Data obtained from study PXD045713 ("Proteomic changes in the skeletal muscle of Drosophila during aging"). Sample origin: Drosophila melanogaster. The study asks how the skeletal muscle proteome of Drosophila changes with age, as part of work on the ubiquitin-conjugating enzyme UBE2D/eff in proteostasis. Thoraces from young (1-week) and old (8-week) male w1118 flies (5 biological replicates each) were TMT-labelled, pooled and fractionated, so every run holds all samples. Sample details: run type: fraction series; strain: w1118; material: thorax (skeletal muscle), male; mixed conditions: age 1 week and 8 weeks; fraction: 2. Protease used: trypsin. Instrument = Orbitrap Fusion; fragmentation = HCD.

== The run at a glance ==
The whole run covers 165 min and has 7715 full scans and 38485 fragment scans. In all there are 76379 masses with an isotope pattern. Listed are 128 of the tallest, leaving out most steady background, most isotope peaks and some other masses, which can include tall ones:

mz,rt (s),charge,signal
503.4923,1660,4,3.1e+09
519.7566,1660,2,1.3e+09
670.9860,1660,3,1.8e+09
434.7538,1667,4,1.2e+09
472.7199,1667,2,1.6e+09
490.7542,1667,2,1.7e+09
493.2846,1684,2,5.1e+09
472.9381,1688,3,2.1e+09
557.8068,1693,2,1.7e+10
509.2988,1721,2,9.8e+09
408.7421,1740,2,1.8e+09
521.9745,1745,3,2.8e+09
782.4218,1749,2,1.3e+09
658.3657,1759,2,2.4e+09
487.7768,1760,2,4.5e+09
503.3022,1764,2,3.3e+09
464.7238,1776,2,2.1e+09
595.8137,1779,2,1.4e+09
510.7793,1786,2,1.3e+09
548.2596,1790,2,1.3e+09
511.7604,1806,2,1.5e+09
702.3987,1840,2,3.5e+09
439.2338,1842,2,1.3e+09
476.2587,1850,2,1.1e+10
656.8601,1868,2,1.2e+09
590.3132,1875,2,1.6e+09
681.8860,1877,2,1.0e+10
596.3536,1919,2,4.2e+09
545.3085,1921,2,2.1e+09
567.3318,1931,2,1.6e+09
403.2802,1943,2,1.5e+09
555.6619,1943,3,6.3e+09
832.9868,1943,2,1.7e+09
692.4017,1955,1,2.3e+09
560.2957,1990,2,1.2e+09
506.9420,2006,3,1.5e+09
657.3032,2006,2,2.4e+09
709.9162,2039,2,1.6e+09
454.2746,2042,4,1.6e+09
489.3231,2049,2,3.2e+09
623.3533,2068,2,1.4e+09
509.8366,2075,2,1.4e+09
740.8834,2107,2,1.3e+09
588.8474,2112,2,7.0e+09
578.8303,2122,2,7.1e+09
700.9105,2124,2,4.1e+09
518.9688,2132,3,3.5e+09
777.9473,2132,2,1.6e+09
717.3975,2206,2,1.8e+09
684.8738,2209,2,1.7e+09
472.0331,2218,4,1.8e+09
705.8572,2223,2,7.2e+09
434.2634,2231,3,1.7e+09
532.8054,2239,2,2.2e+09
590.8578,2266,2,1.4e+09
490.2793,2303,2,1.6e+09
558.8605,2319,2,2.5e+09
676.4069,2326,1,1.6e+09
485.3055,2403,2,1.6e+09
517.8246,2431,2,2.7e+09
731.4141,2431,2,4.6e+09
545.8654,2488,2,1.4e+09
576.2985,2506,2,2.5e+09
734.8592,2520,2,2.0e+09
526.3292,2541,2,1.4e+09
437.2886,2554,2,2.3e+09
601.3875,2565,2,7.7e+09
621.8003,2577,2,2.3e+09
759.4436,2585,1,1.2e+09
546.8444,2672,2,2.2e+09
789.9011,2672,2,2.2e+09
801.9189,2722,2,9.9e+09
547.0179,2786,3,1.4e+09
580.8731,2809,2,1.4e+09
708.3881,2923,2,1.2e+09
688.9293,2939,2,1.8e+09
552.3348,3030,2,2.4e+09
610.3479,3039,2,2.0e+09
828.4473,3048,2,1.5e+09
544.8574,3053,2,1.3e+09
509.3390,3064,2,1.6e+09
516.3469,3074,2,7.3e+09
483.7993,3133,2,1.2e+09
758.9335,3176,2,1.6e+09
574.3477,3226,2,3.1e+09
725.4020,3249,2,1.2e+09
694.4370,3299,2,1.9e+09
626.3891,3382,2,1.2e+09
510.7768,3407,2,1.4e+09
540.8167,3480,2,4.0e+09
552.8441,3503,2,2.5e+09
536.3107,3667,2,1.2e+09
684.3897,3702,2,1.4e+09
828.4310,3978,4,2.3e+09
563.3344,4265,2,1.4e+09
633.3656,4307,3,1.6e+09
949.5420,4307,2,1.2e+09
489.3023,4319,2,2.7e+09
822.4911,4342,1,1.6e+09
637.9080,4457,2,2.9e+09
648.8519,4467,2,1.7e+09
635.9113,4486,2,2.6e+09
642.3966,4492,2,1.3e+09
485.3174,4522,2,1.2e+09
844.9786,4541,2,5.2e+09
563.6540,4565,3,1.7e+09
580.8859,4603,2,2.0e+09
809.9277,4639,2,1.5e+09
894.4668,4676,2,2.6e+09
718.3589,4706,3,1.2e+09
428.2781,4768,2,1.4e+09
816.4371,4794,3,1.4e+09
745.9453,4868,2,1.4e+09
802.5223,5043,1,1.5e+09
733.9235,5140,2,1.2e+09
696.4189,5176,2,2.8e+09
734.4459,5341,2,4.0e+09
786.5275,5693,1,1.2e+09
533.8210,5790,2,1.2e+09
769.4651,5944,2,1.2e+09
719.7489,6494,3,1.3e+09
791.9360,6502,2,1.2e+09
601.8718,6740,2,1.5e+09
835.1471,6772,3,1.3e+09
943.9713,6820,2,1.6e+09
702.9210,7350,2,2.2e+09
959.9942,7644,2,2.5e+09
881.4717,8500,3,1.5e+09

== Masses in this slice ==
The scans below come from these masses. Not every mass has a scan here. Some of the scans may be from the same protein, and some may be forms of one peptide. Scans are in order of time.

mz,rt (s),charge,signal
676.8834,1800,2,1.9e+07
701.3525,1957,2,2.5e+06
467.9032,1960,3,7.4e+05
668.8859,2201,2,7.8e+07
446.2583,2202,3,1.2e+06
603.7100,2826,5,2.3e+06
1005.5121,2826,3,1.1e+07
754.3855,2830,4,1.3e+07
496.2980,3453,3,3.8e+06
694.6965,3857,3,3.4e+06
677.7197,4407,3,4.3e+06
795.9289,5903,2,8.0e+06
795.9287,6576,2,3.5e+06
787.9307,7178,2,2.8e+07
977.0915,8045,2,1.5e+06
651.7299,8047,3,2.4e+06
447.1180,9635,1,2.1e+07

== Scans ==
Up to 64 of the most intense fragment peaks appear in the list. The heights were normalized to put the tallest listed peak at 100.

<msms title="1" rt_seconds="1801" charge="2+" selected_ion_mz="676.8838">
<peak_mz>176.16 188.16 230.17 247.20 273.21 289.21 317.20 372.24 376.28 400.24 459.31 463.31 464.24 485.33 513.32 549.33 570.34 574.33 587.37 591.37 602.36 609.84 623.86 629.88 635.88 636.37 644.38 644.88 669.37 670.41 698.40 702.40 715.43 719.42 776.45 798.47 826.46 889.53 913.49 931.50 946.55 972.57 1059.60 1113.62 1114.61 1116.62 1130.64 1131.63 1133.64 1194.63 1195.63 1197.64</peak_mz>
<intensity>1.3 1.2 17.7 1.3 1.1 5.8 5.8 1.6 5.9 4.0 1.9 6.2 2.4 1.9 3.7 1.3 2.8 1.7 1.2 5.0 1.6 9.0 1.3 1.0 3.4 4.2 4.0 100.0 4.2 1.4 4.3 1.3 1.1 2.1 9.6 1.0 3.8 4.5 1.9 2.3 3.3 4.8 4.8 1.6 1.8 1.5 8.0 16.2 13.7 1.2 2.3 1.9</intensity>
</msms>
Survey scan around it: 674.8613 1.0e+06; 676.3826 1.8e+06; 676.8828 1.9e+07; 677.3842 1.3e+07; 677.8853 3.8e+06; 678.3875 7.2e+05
Fragment matches: y(1) = 376.28, y(2) = 463.31, y(3) = 591.37, y(4) = 719.42, y(5) = 776.45, y(6) = 889.53, b(1) = 317.20, b(2) = 464.24, y(4)-NH3 = 702.40, y(7)-CH4SO = 972.57, b(2)-CH4SO = 400.24, b(3)-CH4SO = 513.32, b(4)-CH4SO = 570.34, b(5)-CH4SO = 698.40, b(6)-CH4SO = 826.46, b(7)-CH4SO = 913.49, a(1) = 289.21, a(3) = 549.33, p-CH4SO++ = 644.88, cleaved tag = 230.17
What it could be: {"[+229.1629]-SM[+15.9949]LGQQSK[+229.1629]": 0.99}
From: Endophilin B, isoform A (EndoB, Q8SYD9)

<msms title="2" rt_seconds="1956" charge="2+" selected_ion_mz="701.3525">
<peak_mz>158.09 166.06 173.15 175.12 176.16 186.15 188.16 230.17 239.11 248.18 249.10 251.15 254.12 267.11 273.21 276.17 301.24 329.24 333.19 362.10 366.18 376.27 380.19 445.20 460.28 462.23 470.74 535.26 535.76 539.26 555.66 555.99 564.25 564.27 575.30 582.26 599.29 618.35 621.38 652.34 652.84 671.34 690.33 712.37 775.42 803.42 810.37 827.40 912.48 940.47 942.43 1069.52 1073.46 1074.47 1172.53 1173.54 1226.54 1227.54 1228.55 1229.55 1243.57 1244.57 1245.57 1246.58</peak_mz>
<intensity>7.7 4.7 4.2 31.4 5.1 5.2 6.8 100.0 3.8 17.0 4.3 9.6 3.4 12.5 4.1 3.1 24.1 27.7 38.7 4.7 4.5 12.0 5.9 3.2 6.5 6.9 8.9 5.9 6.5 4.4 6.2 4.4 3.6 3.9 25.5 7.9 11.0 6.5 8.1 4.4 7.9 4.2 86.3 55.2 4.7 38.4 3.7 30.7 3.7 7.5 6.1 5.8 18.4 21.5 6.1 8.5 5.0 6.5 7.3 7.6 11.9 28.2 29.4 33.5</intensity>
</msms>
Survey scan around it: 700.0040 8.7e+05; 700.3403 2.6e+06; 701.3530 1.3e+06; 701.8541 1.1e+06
Fragment matches: y(1) = 175.12, y(2) = 276.17, y(3) = 333.19, y(4) = 462.23, y(5) = 599.29, y(6) = 712.37, y(7) = 827.40, y(8) = 942.43, y(9) = 1073.46, b(1) = 329.24, b(2) = 460.28, b(3) = 575.30, b(4) = 690.33, b(5) = 803.42, b(6) = 940.47, b(6)++ = 470.74, b(7) = 1069.52, b(7)++ = 535.26, y(1)-NH3 = 158.09, y(4)-NH3 = 445.20, y(5)-NH3 = 582.26, y(7)-NH3 = 810.37, a(1) = 301.24, a(5) = 775.42, a(6) = 912.48, internal HE-CO = 239.11, internal HE-H2O = 249.10, internal IH = 251.15, internal HE = 267.11, internal MDD = 362.10, internal DIH = 366.18, internal IHE = 380.19, cleaved tag = 230.17, b(7)++ isotope = 535.76, y(9) isotope = 1074.47
What it could be: {"[+229.1629]-VMDDIHEGTR": 0.99}
From: Proteasome-associated protein ECM29 homolog (CG8858, Q9V677)

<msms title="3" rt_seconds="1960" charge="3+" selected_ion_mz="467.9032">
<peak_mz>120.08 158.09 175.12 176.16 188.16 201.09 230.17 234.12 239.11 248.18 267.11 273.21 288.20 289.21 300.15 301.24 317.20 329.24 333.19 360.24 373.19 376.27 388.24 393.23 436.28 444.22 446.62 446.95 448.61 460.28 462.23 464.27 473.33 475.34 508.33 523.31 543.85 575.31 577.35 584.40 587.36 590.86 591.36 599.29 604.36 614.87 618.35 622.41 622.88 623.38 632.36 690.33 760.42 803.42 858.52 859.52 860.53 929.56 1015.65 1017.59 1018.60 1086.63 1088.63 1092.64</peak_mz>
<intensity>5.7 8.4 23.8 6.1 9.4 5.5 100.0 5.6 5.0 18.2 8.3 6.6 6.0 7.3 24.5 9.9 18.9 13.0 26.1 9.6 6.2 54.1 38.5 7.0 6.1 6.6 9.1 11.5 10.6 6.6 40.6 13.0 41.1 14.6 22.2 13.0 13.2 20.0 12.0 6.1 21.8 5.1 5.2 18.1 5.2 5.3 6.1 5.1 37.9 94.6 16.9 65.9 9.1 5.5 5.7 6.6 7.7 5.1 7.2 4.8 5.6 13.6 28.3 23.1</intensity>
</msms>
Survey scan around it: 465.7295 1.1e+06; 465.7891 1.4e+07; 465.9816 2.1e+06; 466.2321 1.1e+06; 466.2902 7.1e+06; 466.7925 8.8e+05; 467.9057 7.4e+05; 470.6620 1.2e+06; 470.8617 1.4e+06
Same neutral mass as scan 2, at another charge and at about the same time. Recurring here: that scan's b(2), b(3), b(4), b(5), y(1), y(3), y(4) and y(5).
Fragment matches: y(1) = 175.12, y(3) = 333.19, y(4) = 462.23, y(5) = 599.29, y(5)++ = 300.15, b(1) = 329.24, b(2) = 460.28, b(3) = 575.31, b(4) = 690.33, b(5) = 803.42, y(1)-NH3 = 158.09, y(4)-H2O = 444.22, a(1) = 301.24, cleaved tag = 230.17
What it could be: {"[+229.1629]-VMDDIHEGTR": 0.99}
From: Proteasome-associated protein ECM29 homolog (CG8858, Q9V677)

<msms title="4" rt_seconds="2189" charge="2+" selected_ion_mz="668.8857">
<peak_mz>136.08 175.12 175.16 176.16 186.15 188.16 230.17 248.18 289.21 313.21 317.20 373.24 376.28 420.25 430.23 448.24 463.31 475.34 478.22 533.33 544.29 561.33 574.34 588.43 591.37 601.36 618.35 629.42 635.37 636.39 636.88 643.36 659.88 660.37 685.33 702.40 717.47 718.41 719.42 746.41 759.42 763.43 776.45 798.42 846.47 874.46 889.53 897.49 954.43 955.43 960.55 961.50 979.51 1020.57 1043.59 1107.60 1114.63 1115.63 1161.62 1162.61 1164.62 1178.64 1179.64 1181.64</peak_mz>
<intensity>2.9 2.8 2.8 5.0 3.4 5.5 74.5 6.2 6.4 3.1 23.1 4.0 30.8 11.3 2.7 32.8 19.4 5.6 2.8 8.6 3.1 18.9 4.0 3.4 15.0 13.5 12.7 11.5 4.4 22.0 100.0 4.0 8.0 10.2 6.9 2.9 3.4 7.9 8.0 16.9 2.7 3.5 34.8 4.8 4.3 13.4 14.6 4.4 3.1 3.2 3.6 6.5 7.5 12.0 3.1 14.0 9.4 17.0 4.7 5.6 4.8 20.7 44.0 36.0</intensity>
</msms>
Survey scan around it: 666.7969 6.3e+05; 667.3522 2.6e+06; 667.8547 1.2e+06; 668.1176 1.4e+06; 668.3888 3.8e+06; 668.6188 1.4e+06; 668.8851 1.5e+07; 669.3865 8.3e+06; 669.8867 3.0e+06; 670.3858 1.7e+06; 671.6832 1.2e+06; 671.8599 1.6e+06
Compared with scan 1, the neutral mass is about 16.00 Da lighter. Recurring here: scan 1's b(1), y(1), y(2), y(3), y(4), y(5) and y(6). Moved by the same mass: that scan's b(2) to 448.24.
Fragment matches: y(1) = 376.28, y(2) = 463.31, y(3) = 591.37, y(4) = 719.42, y(5) = 776.45, y(6) = 889.53, y(7) = 1020.57, b(1) = 317.20, b(2) = 448.24, b(3) = 561.33, b(4) = 618.35, b(5) = 746.41, b(6) = 874.46, b(7) = 961.50, y(3)-NH3 = 574.34, y(4)-NH3 = 702.40, y(5)-NH3 = 759.42, b(2)-H2O = 430.23, a(1) = 289.21, a(2) = 420.25, a(3) = 533.33, a(5) = 718.41, a(6) = 846.47, p-H2O++ = 659.88, p-NH3++ = 660.37, cleaved tag = 230.17
What it could be: {"[+229.1629]-SMLGQQSK[+229.1629]": 0.99}
From: Endophilin B, isoform A (EndoB, Q8SYD9)

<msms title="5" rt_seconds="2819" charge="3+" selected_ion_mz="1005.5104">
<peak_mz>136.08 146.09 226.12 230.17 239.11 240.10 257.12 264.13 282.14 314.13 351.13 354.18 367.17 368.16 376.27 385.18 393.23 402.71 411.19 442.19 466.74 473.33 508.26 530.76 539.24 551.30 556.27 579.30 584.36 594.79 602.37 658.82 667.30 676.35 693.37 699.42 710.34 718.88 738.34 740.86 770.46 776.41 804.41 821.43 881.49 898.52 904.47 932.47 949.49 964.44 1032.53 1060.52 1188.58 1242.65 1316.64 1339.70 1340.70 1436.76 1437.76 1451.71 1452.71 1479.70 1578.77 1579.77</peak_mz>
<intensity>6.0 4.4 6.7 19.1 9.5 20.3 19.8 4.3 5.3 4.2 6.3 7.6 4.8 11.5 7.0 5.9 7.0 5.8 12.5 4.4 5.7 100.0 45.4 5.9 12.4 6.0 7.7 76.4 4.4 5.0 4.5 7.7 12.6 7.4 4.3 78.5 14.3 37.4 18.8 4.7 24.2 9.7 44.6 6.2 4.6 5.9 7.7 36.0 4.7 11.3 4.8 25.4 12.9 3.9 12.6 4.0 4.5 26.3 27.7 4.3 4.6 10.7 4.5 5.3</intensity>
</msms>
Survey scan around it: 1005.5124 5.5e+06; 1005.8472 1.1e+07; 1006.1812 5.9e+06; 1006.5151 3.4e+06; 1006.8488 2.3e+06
Fragment matches: y(1) = 376.27, y(2) = 473.33, y(3) = 602.37, y(4) = 699.42, y(5) = 770.46, y(6) = 898.52, y(9) = 1242.65, y(10) = 1339.70, y(11) = 1436.76, y(11)++ = 718.88, b(1) = 393.23, b(2) = 508.26, b(3) = 579.30, b(4) = 676.35, b(5) = 804.41, b(6) = 932.47, b(7) = 1060.52, b(8) = 1188.58, b(9) = 1316.64, b(10) = 1479.70, b(11) = 1578.77, y(3)-H2O = 584.36, y(6)-NH3 = 881.49, a(3) = 551.30, a(5) = 776.41, a(6) = 904.47, a(7) = 1032.53, a(10) = 1451.71, internal PQ = 226.12, internal QQ = 257.12, internal PPS-H2O = 264.13, internal PPS = 282.14, internal PSE = 314.13, internal PQQ = 354.18, internal QQQ = 385.18, internal PPSE = 411.19, internal PSEQ = 442.19, internal PPSEQ = 539.24, internal PPSEQQ = 667.30, imm(Y) = 136.08, cleaved tag = 230.17, y(10) isotope = 1340.70, y(11) isotope = 1437.76, a(10) isotope = 1452.71, b(11) isotope = 1579.77
What it could be: {"[+229.1629]-YDAPQQQQQYVPPSEQQAPEPK[+229.1629]": 0.99}
From: Uncharacterized protein, isoform G (Dmel\CG44085, A8DYZ9)

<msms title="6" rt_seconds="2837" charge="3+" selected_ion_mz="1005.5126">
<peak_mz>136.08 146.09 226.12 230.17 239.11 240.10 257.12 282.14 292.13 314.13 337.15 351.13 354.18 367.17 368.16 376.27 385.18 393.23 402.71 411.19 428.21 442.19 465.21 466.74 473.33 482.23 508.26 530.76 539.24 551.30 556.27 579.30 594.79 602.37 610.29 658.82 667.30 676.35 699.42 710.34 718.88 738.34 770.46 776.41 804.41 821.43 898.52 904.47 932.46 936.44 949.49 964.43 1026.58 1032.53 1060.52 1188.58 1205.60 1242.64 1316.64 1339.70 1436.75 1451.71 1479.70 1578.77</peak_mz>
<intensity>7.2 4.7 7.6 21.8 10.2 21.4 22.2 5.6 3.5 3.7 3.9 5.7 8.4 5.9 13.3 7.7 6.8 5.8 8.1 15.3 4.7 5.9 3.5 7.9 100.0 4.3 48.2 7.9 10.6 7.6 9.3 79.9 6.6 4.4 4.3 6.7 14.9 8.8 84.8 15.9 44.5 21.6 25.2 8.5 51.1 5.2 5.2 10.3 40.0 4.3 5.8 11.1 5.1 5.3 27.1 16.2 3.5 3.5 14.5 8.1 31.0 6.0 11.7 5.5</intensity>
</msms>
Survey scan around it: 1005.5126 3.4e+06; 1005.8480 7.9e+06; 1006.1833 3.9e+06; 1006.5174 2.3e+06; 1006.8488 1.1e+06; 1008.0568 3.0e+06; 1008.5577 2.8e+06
Same precursor as scan 5 and at about the same time. The peaks in common include scan 5's y(3), y(4), y(5), y(6), y(9), y(10), y(11) and y(11)++.
Fragment matches: y(1) = 376.27, y(2) = 473.33, y(3) = 602.37, y(4) = 699.42, y(5) = 770.46, y(6) = 898.52, y(7) = 1026.58, y(9) = 1242.64, y(10) = 1339.70, y(11) = 1436.75, y(11)++ = 718.88, b(1) = 393.23, b(2) = 508.26, b(3) = 579.30, b(4) = 676.35, b(5) = 804.41, b(6) = 932.46, b(7) = 1060.52, b(8) = 1188.58, b(9) = 1316.64, b(10) = 1479.70, b(11) = 1578.77, a(3) = 551.30, a(5) = 776.41, a(6) = 904.47, a(7) = 1032.53, a(10) = 1451.71, internal PQ = 226.12, internal QQ = 257.12, internal PPS = 282.14, internal QY = 292.13, internal PSE = 314.13, internal PQQ = 354.18, internal QQQ = 385.18, internal PPSE = 411.19, internal PSEQ = 442.19, internal PQQQ = 482.23, internal PPSEQ = 539.24, internal PQQQQ = 610.29, internal PPSEQQ = 667.30, imm(Y) = 136.08, cleaved tag = 230.17
What it could be: {"[+229.1629]-YDAPQQQQQYVPPSEQQAPEPK[+229.1629]": 0.99}
From: Uncharacterized protein, isoform G (Dmel\CG44085, A8DYZ9)

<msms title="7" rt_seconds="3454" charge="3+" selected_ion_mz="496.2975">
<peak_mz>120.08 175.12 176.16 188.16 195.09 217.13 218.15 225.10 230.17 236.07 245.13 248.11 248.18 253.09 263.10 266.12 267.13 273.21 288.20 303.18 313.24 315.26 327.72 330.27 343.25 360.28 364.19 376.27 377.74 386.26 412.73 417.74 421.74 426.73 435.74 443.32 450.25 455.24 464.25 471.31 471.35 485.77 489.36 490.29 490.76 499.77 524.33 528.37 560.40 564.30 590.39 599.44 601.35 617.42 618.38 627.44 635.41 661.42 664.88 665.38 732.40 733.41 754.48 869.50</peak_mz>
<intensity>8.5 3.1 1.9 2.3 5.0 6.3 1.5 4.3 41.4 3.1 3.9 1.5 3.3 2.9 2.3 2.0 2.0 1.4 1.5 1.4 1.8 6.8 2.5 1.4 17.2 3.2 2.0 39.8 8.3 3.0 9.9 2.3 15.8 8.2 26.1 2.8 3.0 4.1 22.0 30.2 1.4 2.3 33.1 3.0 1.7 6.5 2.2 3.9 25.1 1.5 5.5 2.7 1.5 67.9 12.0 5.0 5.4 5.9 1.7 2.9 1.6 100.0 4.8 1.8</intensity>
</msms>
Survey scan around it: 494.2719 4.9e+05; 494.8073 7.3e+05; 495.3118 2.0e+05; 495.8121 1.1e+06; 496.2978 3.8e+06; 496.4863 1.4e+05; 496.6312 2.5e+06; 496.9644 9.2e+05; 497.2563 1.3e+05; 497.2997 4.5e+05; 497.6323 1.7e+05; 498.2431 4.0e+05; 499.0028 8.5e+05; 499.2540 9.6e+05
Fragment matches: y(1) = 376.27, y(2) = 489.36, y(3) = 560.40, y(4) = 617.42, y(5) = 754.48, y(5)++ = 377.74, y(6) = 869.50, b(1) = 343.25, b(2) = 471.31, b(3) = 618.38, b(4) = 733.41, b(5)++ = 435.74, b(6)++ = 464.25, b(7)++ = 499.77, y(2)-H2O = 471.35, y(8)-NH3++ = 564.30, b(3)-NH3 = 601.35, b(5)-H2O++ = 426.73, b(6)-H2O++ = 455.24, b(7)-H2O++ = 490.76, a(1) = 315.26, a(2) = 443.32, a(3) = 590.39, p-H2O+++ = 490.29, internal HG = 195.09, internal DH-CO = 225.10, internal DH = 253.09, internal FD = 263.10, internal HGA = 266.12, imm(F) = 120.08, cleaved tag = 230.17
What it could be: {"[+229.1629]-LQFDHGALK[+229.1629]": 0.99}
From: DNA repair protein RAD50 (rad50, Q9W252)

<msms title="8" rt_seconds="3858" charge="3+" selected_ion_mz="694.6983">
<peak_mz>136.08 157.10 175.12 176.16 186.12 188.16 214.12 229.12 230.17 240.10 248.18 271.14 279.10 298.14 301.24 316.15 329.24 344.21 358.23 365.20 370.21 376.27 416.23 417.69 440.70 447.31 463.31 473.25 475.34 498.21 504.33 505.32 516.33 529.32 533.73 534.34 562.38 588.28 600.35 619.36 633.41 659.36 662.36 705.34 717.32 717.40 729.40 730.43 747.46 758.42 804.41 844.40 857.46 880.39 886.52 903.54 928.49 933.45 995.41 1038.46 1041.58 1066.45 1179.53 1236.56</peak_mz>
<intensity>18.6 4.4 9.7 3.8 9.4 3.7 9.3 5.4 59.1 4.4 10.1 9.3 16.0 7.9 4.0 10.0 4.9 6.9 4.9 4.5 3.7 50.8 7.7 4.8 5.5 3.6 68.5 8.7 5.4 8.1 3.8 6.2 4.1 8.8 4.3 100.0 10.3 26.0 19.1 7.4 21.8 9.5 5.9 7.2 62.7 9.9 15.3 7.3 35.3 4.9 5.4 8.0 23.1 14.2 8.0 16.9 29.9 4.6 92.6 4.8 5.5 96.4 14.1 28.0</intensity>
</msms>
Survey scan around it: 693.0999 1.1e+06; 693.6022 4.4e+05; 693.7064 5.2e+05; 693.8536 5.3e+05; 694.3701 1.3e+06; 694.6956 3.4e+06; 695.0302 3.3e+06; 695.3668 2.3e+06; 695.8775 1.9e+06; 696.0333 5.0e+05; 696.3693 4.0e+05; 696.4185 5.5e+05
Fragment matches: y(1) = 376.27, y(2) = 463.31, y(3) = 534.34, y(4) = 633.41, y(5) = 747.46, y(7) = 903.54, b(1) = 358.23, b(2) = 473.25, b(3) = 588.28, b(4) = 717.32, b(5) = 880.39, b(6) = 995.41, b(7) = 1066.45, b(8) = 1179.53, b(9) = 1236.56, y(3)-H2O = 516.33, y(5)-NH3 = 730.43, y(7)-NH3 = 886.52, a(7) = 1038.46, internal GV = 157.10, internal VN-CO = 186.12, internal VN = 214.12, internal GVN = 271.14, internal YD = 279.10, internal GVNV = 370.21, imm(Y) = 136.08, cleaved tag = 230.17
What it could be: {"[+229.1629]-QDDEYDAIGVNVASK[+229.1629]": 0.99}
From: AT12489p (CG5180, Q8T479)

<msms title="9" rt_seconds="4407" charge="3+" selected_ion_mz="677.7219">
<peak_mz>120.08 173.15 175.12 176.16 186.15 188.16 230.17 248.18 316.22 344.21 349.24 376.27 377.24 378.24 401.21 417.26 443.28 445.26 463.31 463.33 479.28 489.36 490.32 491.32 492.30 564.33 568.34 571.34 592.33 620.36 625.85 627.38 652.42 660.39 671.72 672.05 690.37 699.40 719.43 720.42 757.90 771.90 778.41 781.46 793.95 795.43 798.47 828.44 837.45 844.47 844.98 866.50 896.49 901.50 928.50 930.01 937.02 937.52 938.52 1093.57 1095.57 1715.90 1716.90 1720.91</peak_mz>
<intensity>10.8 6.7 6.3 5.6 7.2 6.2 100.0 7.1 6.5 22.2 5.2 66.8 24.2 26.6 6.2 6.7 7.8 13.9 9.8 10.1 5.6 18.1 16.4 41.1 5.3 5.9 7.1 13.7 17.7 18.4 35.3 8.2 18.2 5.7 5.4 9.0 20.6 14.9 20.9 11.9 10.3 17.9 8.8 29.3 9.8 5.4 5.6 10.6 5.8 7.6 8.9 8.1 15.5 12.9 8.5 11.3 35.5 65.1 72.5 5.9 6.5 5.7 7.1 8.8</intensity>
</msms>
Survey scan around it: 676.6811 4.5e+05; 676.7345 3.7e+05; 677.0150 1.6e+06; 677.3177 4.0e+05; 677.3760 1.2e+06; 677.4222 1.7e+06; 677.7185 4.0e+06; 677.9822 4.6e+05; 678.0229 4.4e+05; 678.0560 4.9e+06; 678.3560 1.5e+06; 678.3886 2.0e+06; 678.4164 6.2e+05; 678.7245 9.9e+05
Fragment matches: y(1) = 376.27, y(2) = 489.36, y(3) = 652.42, y(4) = 781.46, y(5) = 896.49, y(6)++ = 627.38, y(7)++ = 720.42, y(8)++ = 793.95, y(9)++ = 844.47, b(1) = 344.21, b(2) = 445.26, b(3) = 592.33, b(4) = 778.41, b(5)++ = 568.34, b(6)++ = 625.85, b(7)++ = 690.37, b(8)++ = 771.90, b(9)++ = 828.44, a(1) = 316.22, a(2) = 417.26, a(3) = 564.33, p-H2O+++ = 671.72, p-NH3+++ = 672.05, imm(F) = 120.08, cleaved tag = 230.17, y(9)++ isotope = 844.98
What it could be: {"[+229.1629]-NTFWK[+229.1629]DEYIK[+229.1629]": 0.99}
From: Uncharacterized protein, isoform G (Dmel\CG44085, A8DYZ9)

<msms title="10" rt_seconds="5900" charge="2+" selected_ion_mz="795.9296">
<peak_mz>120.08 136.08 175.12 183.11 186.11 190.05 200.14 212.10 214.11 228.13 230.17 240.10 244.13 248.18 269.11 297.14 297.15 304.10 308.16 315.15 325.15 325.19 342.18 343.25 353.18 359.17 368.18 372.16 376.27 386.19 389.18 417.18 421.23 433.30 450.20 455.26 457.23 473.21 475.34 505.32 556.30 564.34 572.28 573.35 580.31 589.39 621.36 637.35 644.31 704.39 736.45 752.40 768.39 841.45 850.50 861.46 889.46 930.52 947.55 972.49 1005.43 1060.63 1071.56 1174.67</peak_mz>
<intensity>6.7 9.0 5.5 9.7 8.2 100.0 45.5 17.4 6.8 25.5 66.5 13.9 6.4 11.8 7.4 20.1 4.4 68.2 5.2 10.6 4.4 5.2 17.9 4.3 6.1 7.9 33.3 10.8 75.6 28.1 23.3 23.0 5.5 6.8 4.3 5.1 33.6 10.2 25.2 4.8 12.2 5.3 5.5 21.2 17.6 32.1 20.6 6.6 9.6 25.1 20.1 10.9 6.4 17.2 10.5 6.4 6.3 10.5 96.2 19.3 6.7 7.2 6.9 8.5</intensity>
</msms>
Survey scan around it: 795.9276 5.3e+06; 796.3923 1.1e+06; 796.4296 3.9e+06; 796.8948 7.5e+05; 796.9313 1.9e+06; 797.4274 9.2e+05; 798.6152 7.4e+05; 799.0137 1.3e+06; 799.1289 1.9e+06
Fragment matches: y(1) = 376.27, y(2) = 475.34, y(3) = 589.39, y(4) = 736.45, y(5) = 850.50, y(6) = 947.55, y(7) = 1060.63, y(8) = 1174.67, b(1) = 190.05, b(2) = 304.10, b(3) = 417.18, b(5) = 644.31, y(6)-NH3 = 930.52, b(2)-CH4SO = 240.10, b(3)-CH4SO = 353.18, b(5)-CH4SO = 580.31, a(3) = 389.18, internal NI-CO = 200.14, internal PN = 212.10, internal NI = 228.13, internal NLP = 325.19, internal NIN = 342.18, internal PNF = 359.17, internal NINL = 455.26, internal PNFN = 473.21, internal PNFNV = 572.28, imm(F) = 120.08, cleaved tag = 230.17
What it could be: {"[+42.0106]-M[+15.9949]NINLPNFNVK[+229.1629]": 0.99}
From: Endophilin B, isoform A (EndoB, Q8SYD9)

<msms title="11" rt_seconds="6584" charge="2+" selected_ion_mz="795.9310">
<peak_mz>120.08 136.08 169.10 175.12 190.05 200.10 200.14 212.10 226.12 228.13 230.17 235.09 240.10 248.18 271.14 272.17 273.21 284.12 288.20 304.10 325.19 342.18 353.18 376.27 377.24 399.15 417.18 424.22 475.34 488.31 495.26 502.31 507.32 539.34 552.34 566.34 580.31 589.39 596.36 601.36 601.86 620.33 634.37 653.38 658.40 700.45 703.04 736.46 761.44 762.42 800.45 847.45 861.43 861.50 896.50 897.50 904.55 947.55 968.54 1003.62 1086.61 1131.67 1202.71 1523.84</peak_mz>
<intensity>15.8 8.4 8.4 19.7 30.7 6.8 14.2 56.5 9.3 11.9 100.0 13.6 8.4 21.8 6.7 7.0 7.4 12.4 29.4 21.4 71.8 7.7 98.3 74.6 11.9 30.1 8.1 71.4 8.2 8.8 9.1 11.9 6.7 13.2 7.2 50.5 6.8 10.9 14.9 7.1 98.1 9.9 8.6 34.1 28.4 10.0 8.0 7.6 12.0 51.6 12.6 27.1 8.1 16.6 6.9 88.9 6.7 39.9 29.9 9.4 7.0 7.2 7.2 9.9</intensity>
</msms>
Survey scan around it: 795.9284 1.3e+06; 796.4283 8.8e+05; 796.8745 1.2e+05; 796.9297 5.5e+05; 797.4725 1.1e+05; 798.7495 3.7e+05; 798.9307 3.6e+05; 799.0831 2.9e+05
Same precursor as scan 10, but 11 min later. Recurring here: scan 10's b(1), b(2), b(3), y(1), y(2), y(3), y(4) and y(6).
Fragment matches: y(1) = 376.27, y(2) = 475.34, y(3) = 589.39, y(4) = 736.46, y(6) = 947.55, b(1) = 190.05, b(2) = 304.10, b(3) = 417.18, b(2)-CH4SO = 240.10, b(3)-CH4SO = 353.18, b(5)-CH4SO = 580.31, imm(F) = 120.08, cleaved tag = 230.17
What it could be: {"[+42.0106]-M[+15.9949]NINLPNFNVK[+229.1629]": 0.90}
From: Endophilin B, isoform A (EndoB, Q8SYD9)

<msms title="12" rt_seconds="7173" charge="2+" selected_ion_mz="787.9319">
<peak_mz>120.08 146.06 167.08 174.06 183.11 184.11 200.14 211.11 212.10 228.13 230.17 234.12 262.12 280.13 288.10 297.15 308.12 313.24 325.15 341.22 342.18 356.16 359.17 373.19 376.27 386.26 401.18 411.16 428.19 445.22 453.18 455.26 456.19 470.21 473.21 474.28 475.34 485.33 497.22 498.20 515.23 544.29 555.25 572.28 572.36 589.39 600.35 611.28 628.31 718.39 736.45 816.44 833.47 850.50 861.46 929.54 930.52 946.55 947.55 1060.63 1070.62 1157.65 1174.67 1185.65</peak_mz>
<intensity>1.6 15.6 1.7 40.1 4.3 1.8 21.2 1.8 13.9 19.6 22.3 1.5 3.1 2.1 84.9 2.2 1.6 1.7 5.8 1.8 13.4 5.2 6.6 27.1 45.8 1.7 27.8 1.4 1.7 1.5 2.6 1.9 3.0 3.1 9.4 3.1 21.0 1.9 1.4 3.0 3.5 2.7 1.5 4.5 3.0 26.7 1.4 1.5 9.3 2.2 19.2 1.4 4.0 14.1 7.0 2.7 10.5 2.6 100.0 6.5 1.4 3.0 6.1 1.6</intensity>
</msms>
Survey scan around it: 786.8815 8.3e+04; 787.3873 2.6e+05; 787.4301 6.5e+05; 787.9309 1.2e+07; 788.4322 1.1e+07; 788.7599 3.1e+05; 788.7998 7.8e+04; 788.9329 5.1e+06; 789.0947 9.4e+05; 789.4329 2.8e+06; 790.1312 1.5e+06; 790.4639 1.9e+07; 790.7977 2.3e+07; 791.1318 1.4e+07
Against scan 10, this peptide measures about 16.00 Da lighter. Shared peaks include that scan's y(1), y(2), y(3), y(4), y(5), y(6), y(7) and y(8). Moved by the same mass: scan 10's b(1) to 174.06, b(2) to 288.10, b(3) to 401.18, b(5) to 628.31.
Fragment matches: y(1) = 376.27, y(2) = 475.34, y(3) = 589.39, y(4) = 736.45, y(5) = 850.50, y(6) = 947.55, y(6)++ = 474.28, y(7) = 1060.63, y(8) = 1174.67, b(1) = 174.06, b(2) = 288.10, b(3) = 401.18, b(4) = 515.23, b(5) = 628.31, y(3)-NH3 = 572.36, y(5)-NH3 = 833.47, y(6)-NH3 = 930.52, y(8)-NH3 = 1157.65, b(4)-H2O = 497.22, b(4)-NH3 = 498.20, b(5)-NH3 = 611.28, a(1) = 146.06, a(3) = 373.19, internal PN-CO = 184.11, internal NI-CO = 200.14, internal PN = 212.10, internal NI = 228.13, internal NF-CO = 234.12, internal NF = 262.12, internal INL = 341.22, internal NIN = 342.18, internal PNF = 359.17, internal NINL = 455.26, internal PNFN = 473.21, internal PNFNV = 572.28, imm(F) = 120.08, cleaved tag = 230.17
What it could be: {"[+42.0106]-MNINLPNFNVK[+229.1629]": 0.99}
From: Endophilin B, isoform A (EndoB, Q8SYD9)

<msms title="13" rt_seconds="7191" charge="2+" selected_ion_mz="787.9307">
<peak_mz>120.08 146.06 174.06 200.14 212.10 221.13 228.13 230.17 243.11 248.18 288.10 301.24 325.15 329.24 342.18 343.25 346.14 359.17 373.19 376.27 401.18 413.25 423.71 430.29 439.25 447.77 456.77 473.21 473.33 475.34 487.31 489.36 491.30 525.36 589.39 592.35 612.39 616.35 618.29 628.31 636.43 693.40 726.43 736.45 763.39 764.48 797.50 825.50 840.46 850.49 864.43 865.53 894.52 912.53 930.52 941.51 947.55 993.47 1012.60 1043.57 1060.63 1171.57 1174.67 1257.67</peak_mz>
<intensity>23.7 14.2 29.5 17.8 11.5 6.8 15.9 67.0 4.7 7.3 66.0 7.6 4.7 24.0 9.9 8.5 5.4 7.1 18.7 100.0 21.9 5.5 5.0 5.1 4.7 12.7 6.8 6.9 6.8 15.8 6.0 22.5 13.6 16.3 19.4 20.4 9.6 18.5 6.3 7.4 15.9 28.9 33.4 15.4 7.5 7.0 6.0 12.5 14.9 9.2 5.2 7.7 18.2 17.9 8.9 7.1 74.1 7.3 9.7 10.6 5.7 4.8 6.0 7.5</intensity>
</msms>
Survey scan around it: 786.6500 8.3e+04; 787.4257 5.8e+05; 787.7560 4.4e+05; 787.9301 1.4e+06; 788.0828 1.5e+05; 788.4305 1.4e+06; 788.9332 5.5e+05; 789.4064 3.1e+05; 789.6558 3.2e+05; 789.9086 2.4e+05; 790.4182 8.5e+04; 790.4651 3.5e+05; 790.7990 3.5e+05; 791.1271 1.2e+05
The same precursor as scan 12 and at about the same time. The peaks in common include scan 12's y(1), y(2), y(3), y(4), y(5), y(6), y(7) and y(8).
Fragment matches: y(1) = 376.27, y(2) = 475.34, y(3) = 589.39, y(4) = 736.45, y(5) = 850.49, y(6) = 947.55, y(7) = 1060.63, y(8) = 1174.67, b(1) = 174.06, b(2) = 288.10, b(3) = 401.18, b(5) = 628.31, y(6)-NH3 = 930.52, a(1) = 146.06, a(3) = 373.19, internal NI-CO = 200.14, internal PN = 212.10, internal NI = 228.13, internal NIN = 342.18, internal PNF = 359.17, internal PNFN = 473.21, imm(F) = 120.08, cleaved tag = 230.17
What it could be: {"[+42.0106]-MNINLPNFNVK[+229.1629]": 0.99}
From: Endophilin B, isoform A (EndoB, Q8SYD9)

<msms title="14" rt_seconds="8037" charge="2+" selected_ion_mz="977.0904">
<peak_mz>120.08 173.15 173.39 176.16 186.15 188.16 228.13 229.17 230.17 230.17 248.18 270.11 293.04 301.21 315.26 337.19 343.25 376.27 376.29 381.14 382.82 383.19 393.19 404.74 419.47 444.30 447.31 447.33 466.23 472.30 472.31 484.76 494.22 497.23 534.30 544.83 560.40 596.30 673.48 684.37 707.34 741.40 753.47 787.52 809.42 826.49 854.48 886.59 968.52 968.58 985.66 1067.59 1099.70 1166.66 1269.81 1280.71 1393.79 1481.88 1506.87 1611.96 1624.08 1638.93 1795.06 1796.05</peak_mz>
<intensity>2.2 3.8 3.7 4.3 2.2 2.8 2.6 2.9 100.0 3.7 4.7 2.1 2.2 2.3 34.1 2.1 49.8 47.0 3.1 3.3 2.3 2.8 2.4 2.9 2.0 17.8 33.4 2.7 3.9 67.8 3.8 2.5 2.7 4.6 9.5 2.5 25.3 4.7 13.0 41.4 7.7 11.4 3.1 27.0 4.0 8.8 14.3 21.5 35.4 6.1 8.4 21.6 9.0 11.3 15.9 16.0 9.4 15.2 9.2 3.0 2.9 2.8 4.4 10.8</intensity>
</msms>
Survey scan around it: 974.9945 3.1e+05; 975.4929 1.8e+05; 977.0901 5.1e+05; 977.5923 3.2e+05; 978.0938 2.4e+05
Fragment matches: y(1) = 376.27, y(2) = 447.31, y(3) = 560.40, y(4) = 673.48, y(5) = 787.52, y(6) = 886.59, y(7) = 985.66, y(8) = 1099.70, y(10) = 1269.81, y(12) = 1481.88, b(1) = 343.25, b(2) = 472.30, b(4) = 684.37, b(5) = 741.40, b(6) = 854.48, b(7) = 968.52, b(8) = 1067.59, b(9) = 1166.66, b(10) = 1280.71, b(11) = 1393.79, b(12) = 1506.87, a(1) = 315.26, a(2) = 444.30, a(6) = 826.49, p-NH3++ = 968.58, internal LN = 228.13, internal PDG = 270.11, internal PDGL = 383.19, internal PDGLN = 497.23, internal PDGLNV = 596.30, cleaved tag = 230.17
What it could be: {"[+229.1629]-IEPDGLNVVNLLAK[+229.1629]": 0.99}
From: Protein tudor (tud, P25823)

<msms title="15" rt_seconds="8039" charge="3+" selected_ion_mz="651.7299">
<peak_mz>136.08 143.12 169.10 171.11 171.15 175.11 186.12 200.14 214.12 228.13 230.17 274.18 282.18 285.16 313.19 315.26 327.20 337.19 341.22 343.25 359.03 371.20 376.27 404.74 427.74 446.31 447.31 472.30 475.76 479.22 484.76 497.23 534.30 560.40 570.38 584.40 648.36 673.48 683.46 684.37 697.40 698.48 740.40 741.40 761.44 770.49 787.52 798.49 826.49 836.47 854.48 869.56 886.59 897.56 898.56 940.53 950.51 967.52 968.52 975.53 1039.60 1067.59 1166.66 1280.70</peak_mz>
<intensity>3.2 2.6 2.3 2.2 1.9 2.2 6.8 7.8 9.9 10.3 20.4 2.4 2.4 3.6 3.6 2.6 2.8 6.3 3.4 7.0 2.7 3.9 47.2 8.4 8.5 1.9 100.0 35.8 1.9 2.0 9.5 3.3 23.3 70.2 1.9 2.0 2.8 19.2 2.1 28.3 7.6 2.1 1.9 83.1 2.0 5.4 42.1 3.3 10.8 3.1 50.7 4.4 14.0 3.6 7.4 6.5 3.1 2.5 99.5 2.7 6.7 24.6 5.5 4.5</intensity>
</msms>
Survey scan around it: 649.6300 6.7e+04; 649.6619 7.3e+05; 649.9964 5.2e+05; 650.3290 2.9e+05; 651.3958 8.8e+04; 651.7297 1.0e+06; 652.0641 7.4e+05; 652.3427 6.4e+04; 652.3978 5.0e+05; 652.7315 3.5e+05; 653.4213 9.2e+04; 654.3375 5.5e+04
Same neutral mass as scan 14, in a different charge state and at about the same time. Shared peaks include scan 14's b(9), b(10), y(1), y(2), y(3), y(4), y(5) and y(6).
Fragment matches: y(1) = 376.27, y(2) = 447.31, y(3) = 560.40, y(4) = 673.48, y(5) = 787.52, y(6) = 886.59, b(1) = 343.25, b(2) = 472.30, b(4) = 684.37, b(5) = 741.40, b(6) = 854.48, b(7) = 968.52, b(8) = 1067.59, b(9) = 1166.66, b(10) = 1280.70, y(5)-NH3 = 770.49, y(6)-NH3 = 869.56, b(6)-H2O = 836.47, b(7)-H2O = 950.51, a(1) = 315.26, a(6) = 826.49, a(7) = 940.53, a(8) = 1039.60, internal GL-CO = 143.12, internal GL = 171.11, internal NV-CO = 186.12, internal LN-CO = 200.14, internal NV = 214.12, internal LN = 228.13, internal GLN = 285.16, internal NVV = 313.19, internal LNV = 327.20, internal NLL = 341.22, internal PDGLN = 497.23, cleaved tag = 230.17
What it could be: {"[+229.1629]-IEPDGLNVVNLLAK[+229.1629]": 0.99}
From: Protein tudor (tud, P25823)

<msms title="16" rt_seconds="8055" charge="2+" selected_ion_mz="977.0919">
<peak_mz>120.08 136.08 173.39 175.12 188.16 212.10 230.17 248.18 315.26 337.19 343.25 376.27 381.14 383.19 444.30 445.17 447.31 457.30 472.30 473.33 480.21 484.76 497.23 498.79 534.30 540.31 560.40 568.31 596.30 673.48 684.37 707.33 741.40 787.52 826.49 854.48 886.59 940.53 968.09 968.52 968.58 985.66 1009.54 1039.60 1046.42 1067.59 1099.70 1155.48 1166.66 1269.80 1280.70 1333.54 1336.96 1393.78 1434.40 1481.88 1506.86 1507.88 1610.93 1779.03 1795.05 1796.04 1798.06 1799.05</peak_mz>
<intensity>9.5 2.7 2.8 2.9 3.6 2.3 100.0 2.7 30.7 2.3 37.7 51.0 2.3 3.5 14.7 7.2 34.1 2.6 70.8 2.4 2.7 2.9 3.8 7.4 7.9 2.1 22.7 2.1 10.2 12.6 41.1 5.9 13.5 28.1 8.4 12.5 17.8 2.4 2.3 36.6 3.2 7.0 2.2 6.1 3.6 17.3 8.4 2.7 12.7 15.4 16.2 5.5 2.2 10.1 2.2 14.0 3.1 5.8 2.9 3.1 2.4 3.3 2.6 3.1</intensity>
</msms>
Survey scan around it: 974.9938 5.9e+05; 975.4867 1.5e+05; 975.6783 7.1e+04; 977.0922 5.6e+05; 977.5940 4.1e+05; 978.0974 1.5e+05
The same neutral mass as scan 15, in a different charge state and at about the same time. The peaks in common include that scan's b(9), b(10), y(1), y(2), y(3), y(4), y(5) and y(6).
Fragment matches: y(1) = 376.27, y(2) = 447.31, y(3) = 560.40, y(4) = 673.48, y(5) = 787.52, y(6) = 886.59, y(7) = 985.66, y(8) = 1099.70, y(10) = 1269.80, y(12) = 1481.88, y(13) = 1610.93, b(1) = 343.25, b(2) = 472.30, b(4) = 684.37, b(5) = 741.40, b(6) = 854.48, b(7) = 968.52, b(8) = 1067.59, b(9) = 1166.66, b(10) = 1280.70, b(11) = 1393.78, b(12) = 1506.86, a(1) = 315.26, a(2) = 444.30, a(6) = 826.49, a(7) = 940.53, a(8) = 1039.60, p-H2O++ = 968.09, p-NH3++ = 968.58, internal PDGL = 383.19, internal PDGLN = 497.23, internal PDGLNV = 596.30, cleaved tag = 230.17
What it could be: {"[+229.1629]-IEPDGLNVVNLLAK[+229.1629]": 0.99}
From: Protein tudor (tud, P25823)

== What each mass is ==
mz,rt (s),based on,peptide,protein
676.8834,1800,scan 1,[+229.1629]-SM[+15.9949]LGQQSK[+229.1629],EndoB
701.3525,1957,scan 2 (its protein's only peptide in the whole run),[+229.1629]-VMDDIHEGTR,CG8858 (rests on one peptide)
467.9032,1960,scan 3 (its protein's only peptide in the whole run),[+229.1629]-VMDDIHEGTR,CG8858 (rests on one peptide)
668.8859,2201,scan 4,[+229.1629]-SMLGQQSK[+229.1629],EndoB
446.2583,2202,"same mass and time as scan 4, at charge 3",[+229.1629]-SMLGQQSK[+229.1629],EndoB
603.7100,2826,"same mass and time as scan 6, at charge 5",[+229.1629]-YDAPQQQQQYVPPSEQQAPEPK[+229.1629],"Uncharacterized protein, isoform G (A8DYZ9)"
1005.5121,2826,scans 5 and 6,[+229.1629]-YDAPQQQQQYVPPSEQQAPEPK[+229.1629],"Uncharacterized protein, isoform G (A8DYZ9)"
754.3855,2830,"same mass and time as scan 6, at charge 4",[+229.1629]-YDAPQQQQQYVPPSEQQAPEPK[+229.1629],"Uncharacterized protein, isoform G (A8DYZ9)"
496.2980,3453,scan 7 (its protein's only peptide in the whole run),[+229.1629]-LQFDHGALK[+229.1629],rad50 (rests on one peptide)
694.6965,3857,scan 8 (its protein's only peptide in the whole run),[+229.1629]-QDDEYDAIGVNVASK[+229.1629],AT12489p (Q8T479) (rests on one peptide)
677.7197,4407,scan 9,[+229.1629]-NTFWK[+229.1629]DEYIK[+229.1629],"Uncharacterized protein, isoform G (A8DYZ9)"
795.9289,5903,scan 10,[+42.0106]-M[+15.9949]NINLPNFNVK[+229.1629],EndoB
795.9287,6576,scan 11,[+42.0106]-M[+15.9949]NINLPNFNVK[+229.1629],EndoB
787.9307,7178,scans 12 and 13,[+42.0106]-MNINLPNFNVK[+229.1629],EndoB
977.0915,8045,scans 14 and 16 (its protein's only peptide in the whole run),[+229.1629]-IEPDGLNVVNLLAK[+229.1629],tud (rests on one peptide)
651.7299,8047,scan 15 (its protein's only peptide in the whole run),[+229.1629]-IEPDGLNVVNLLAK[+229.1629],tud (rests on one peptide)
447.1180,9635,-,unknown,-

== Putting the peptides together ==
- Scans 1, 4, 10, 11, 12 and 13: 2 peptides of Endophilin B, isoform A (EndoB, Q8SYD9). These scans cover residues 1-11 and 186-193 of its 390 residues.
- Scans 5, 6 and 9: 2 peptides of Uncharacterized protein, isoform G (Dmel\CG44085, A8DYZ9). These scans cover residues 193-202 and 890-911 of its 942 residues.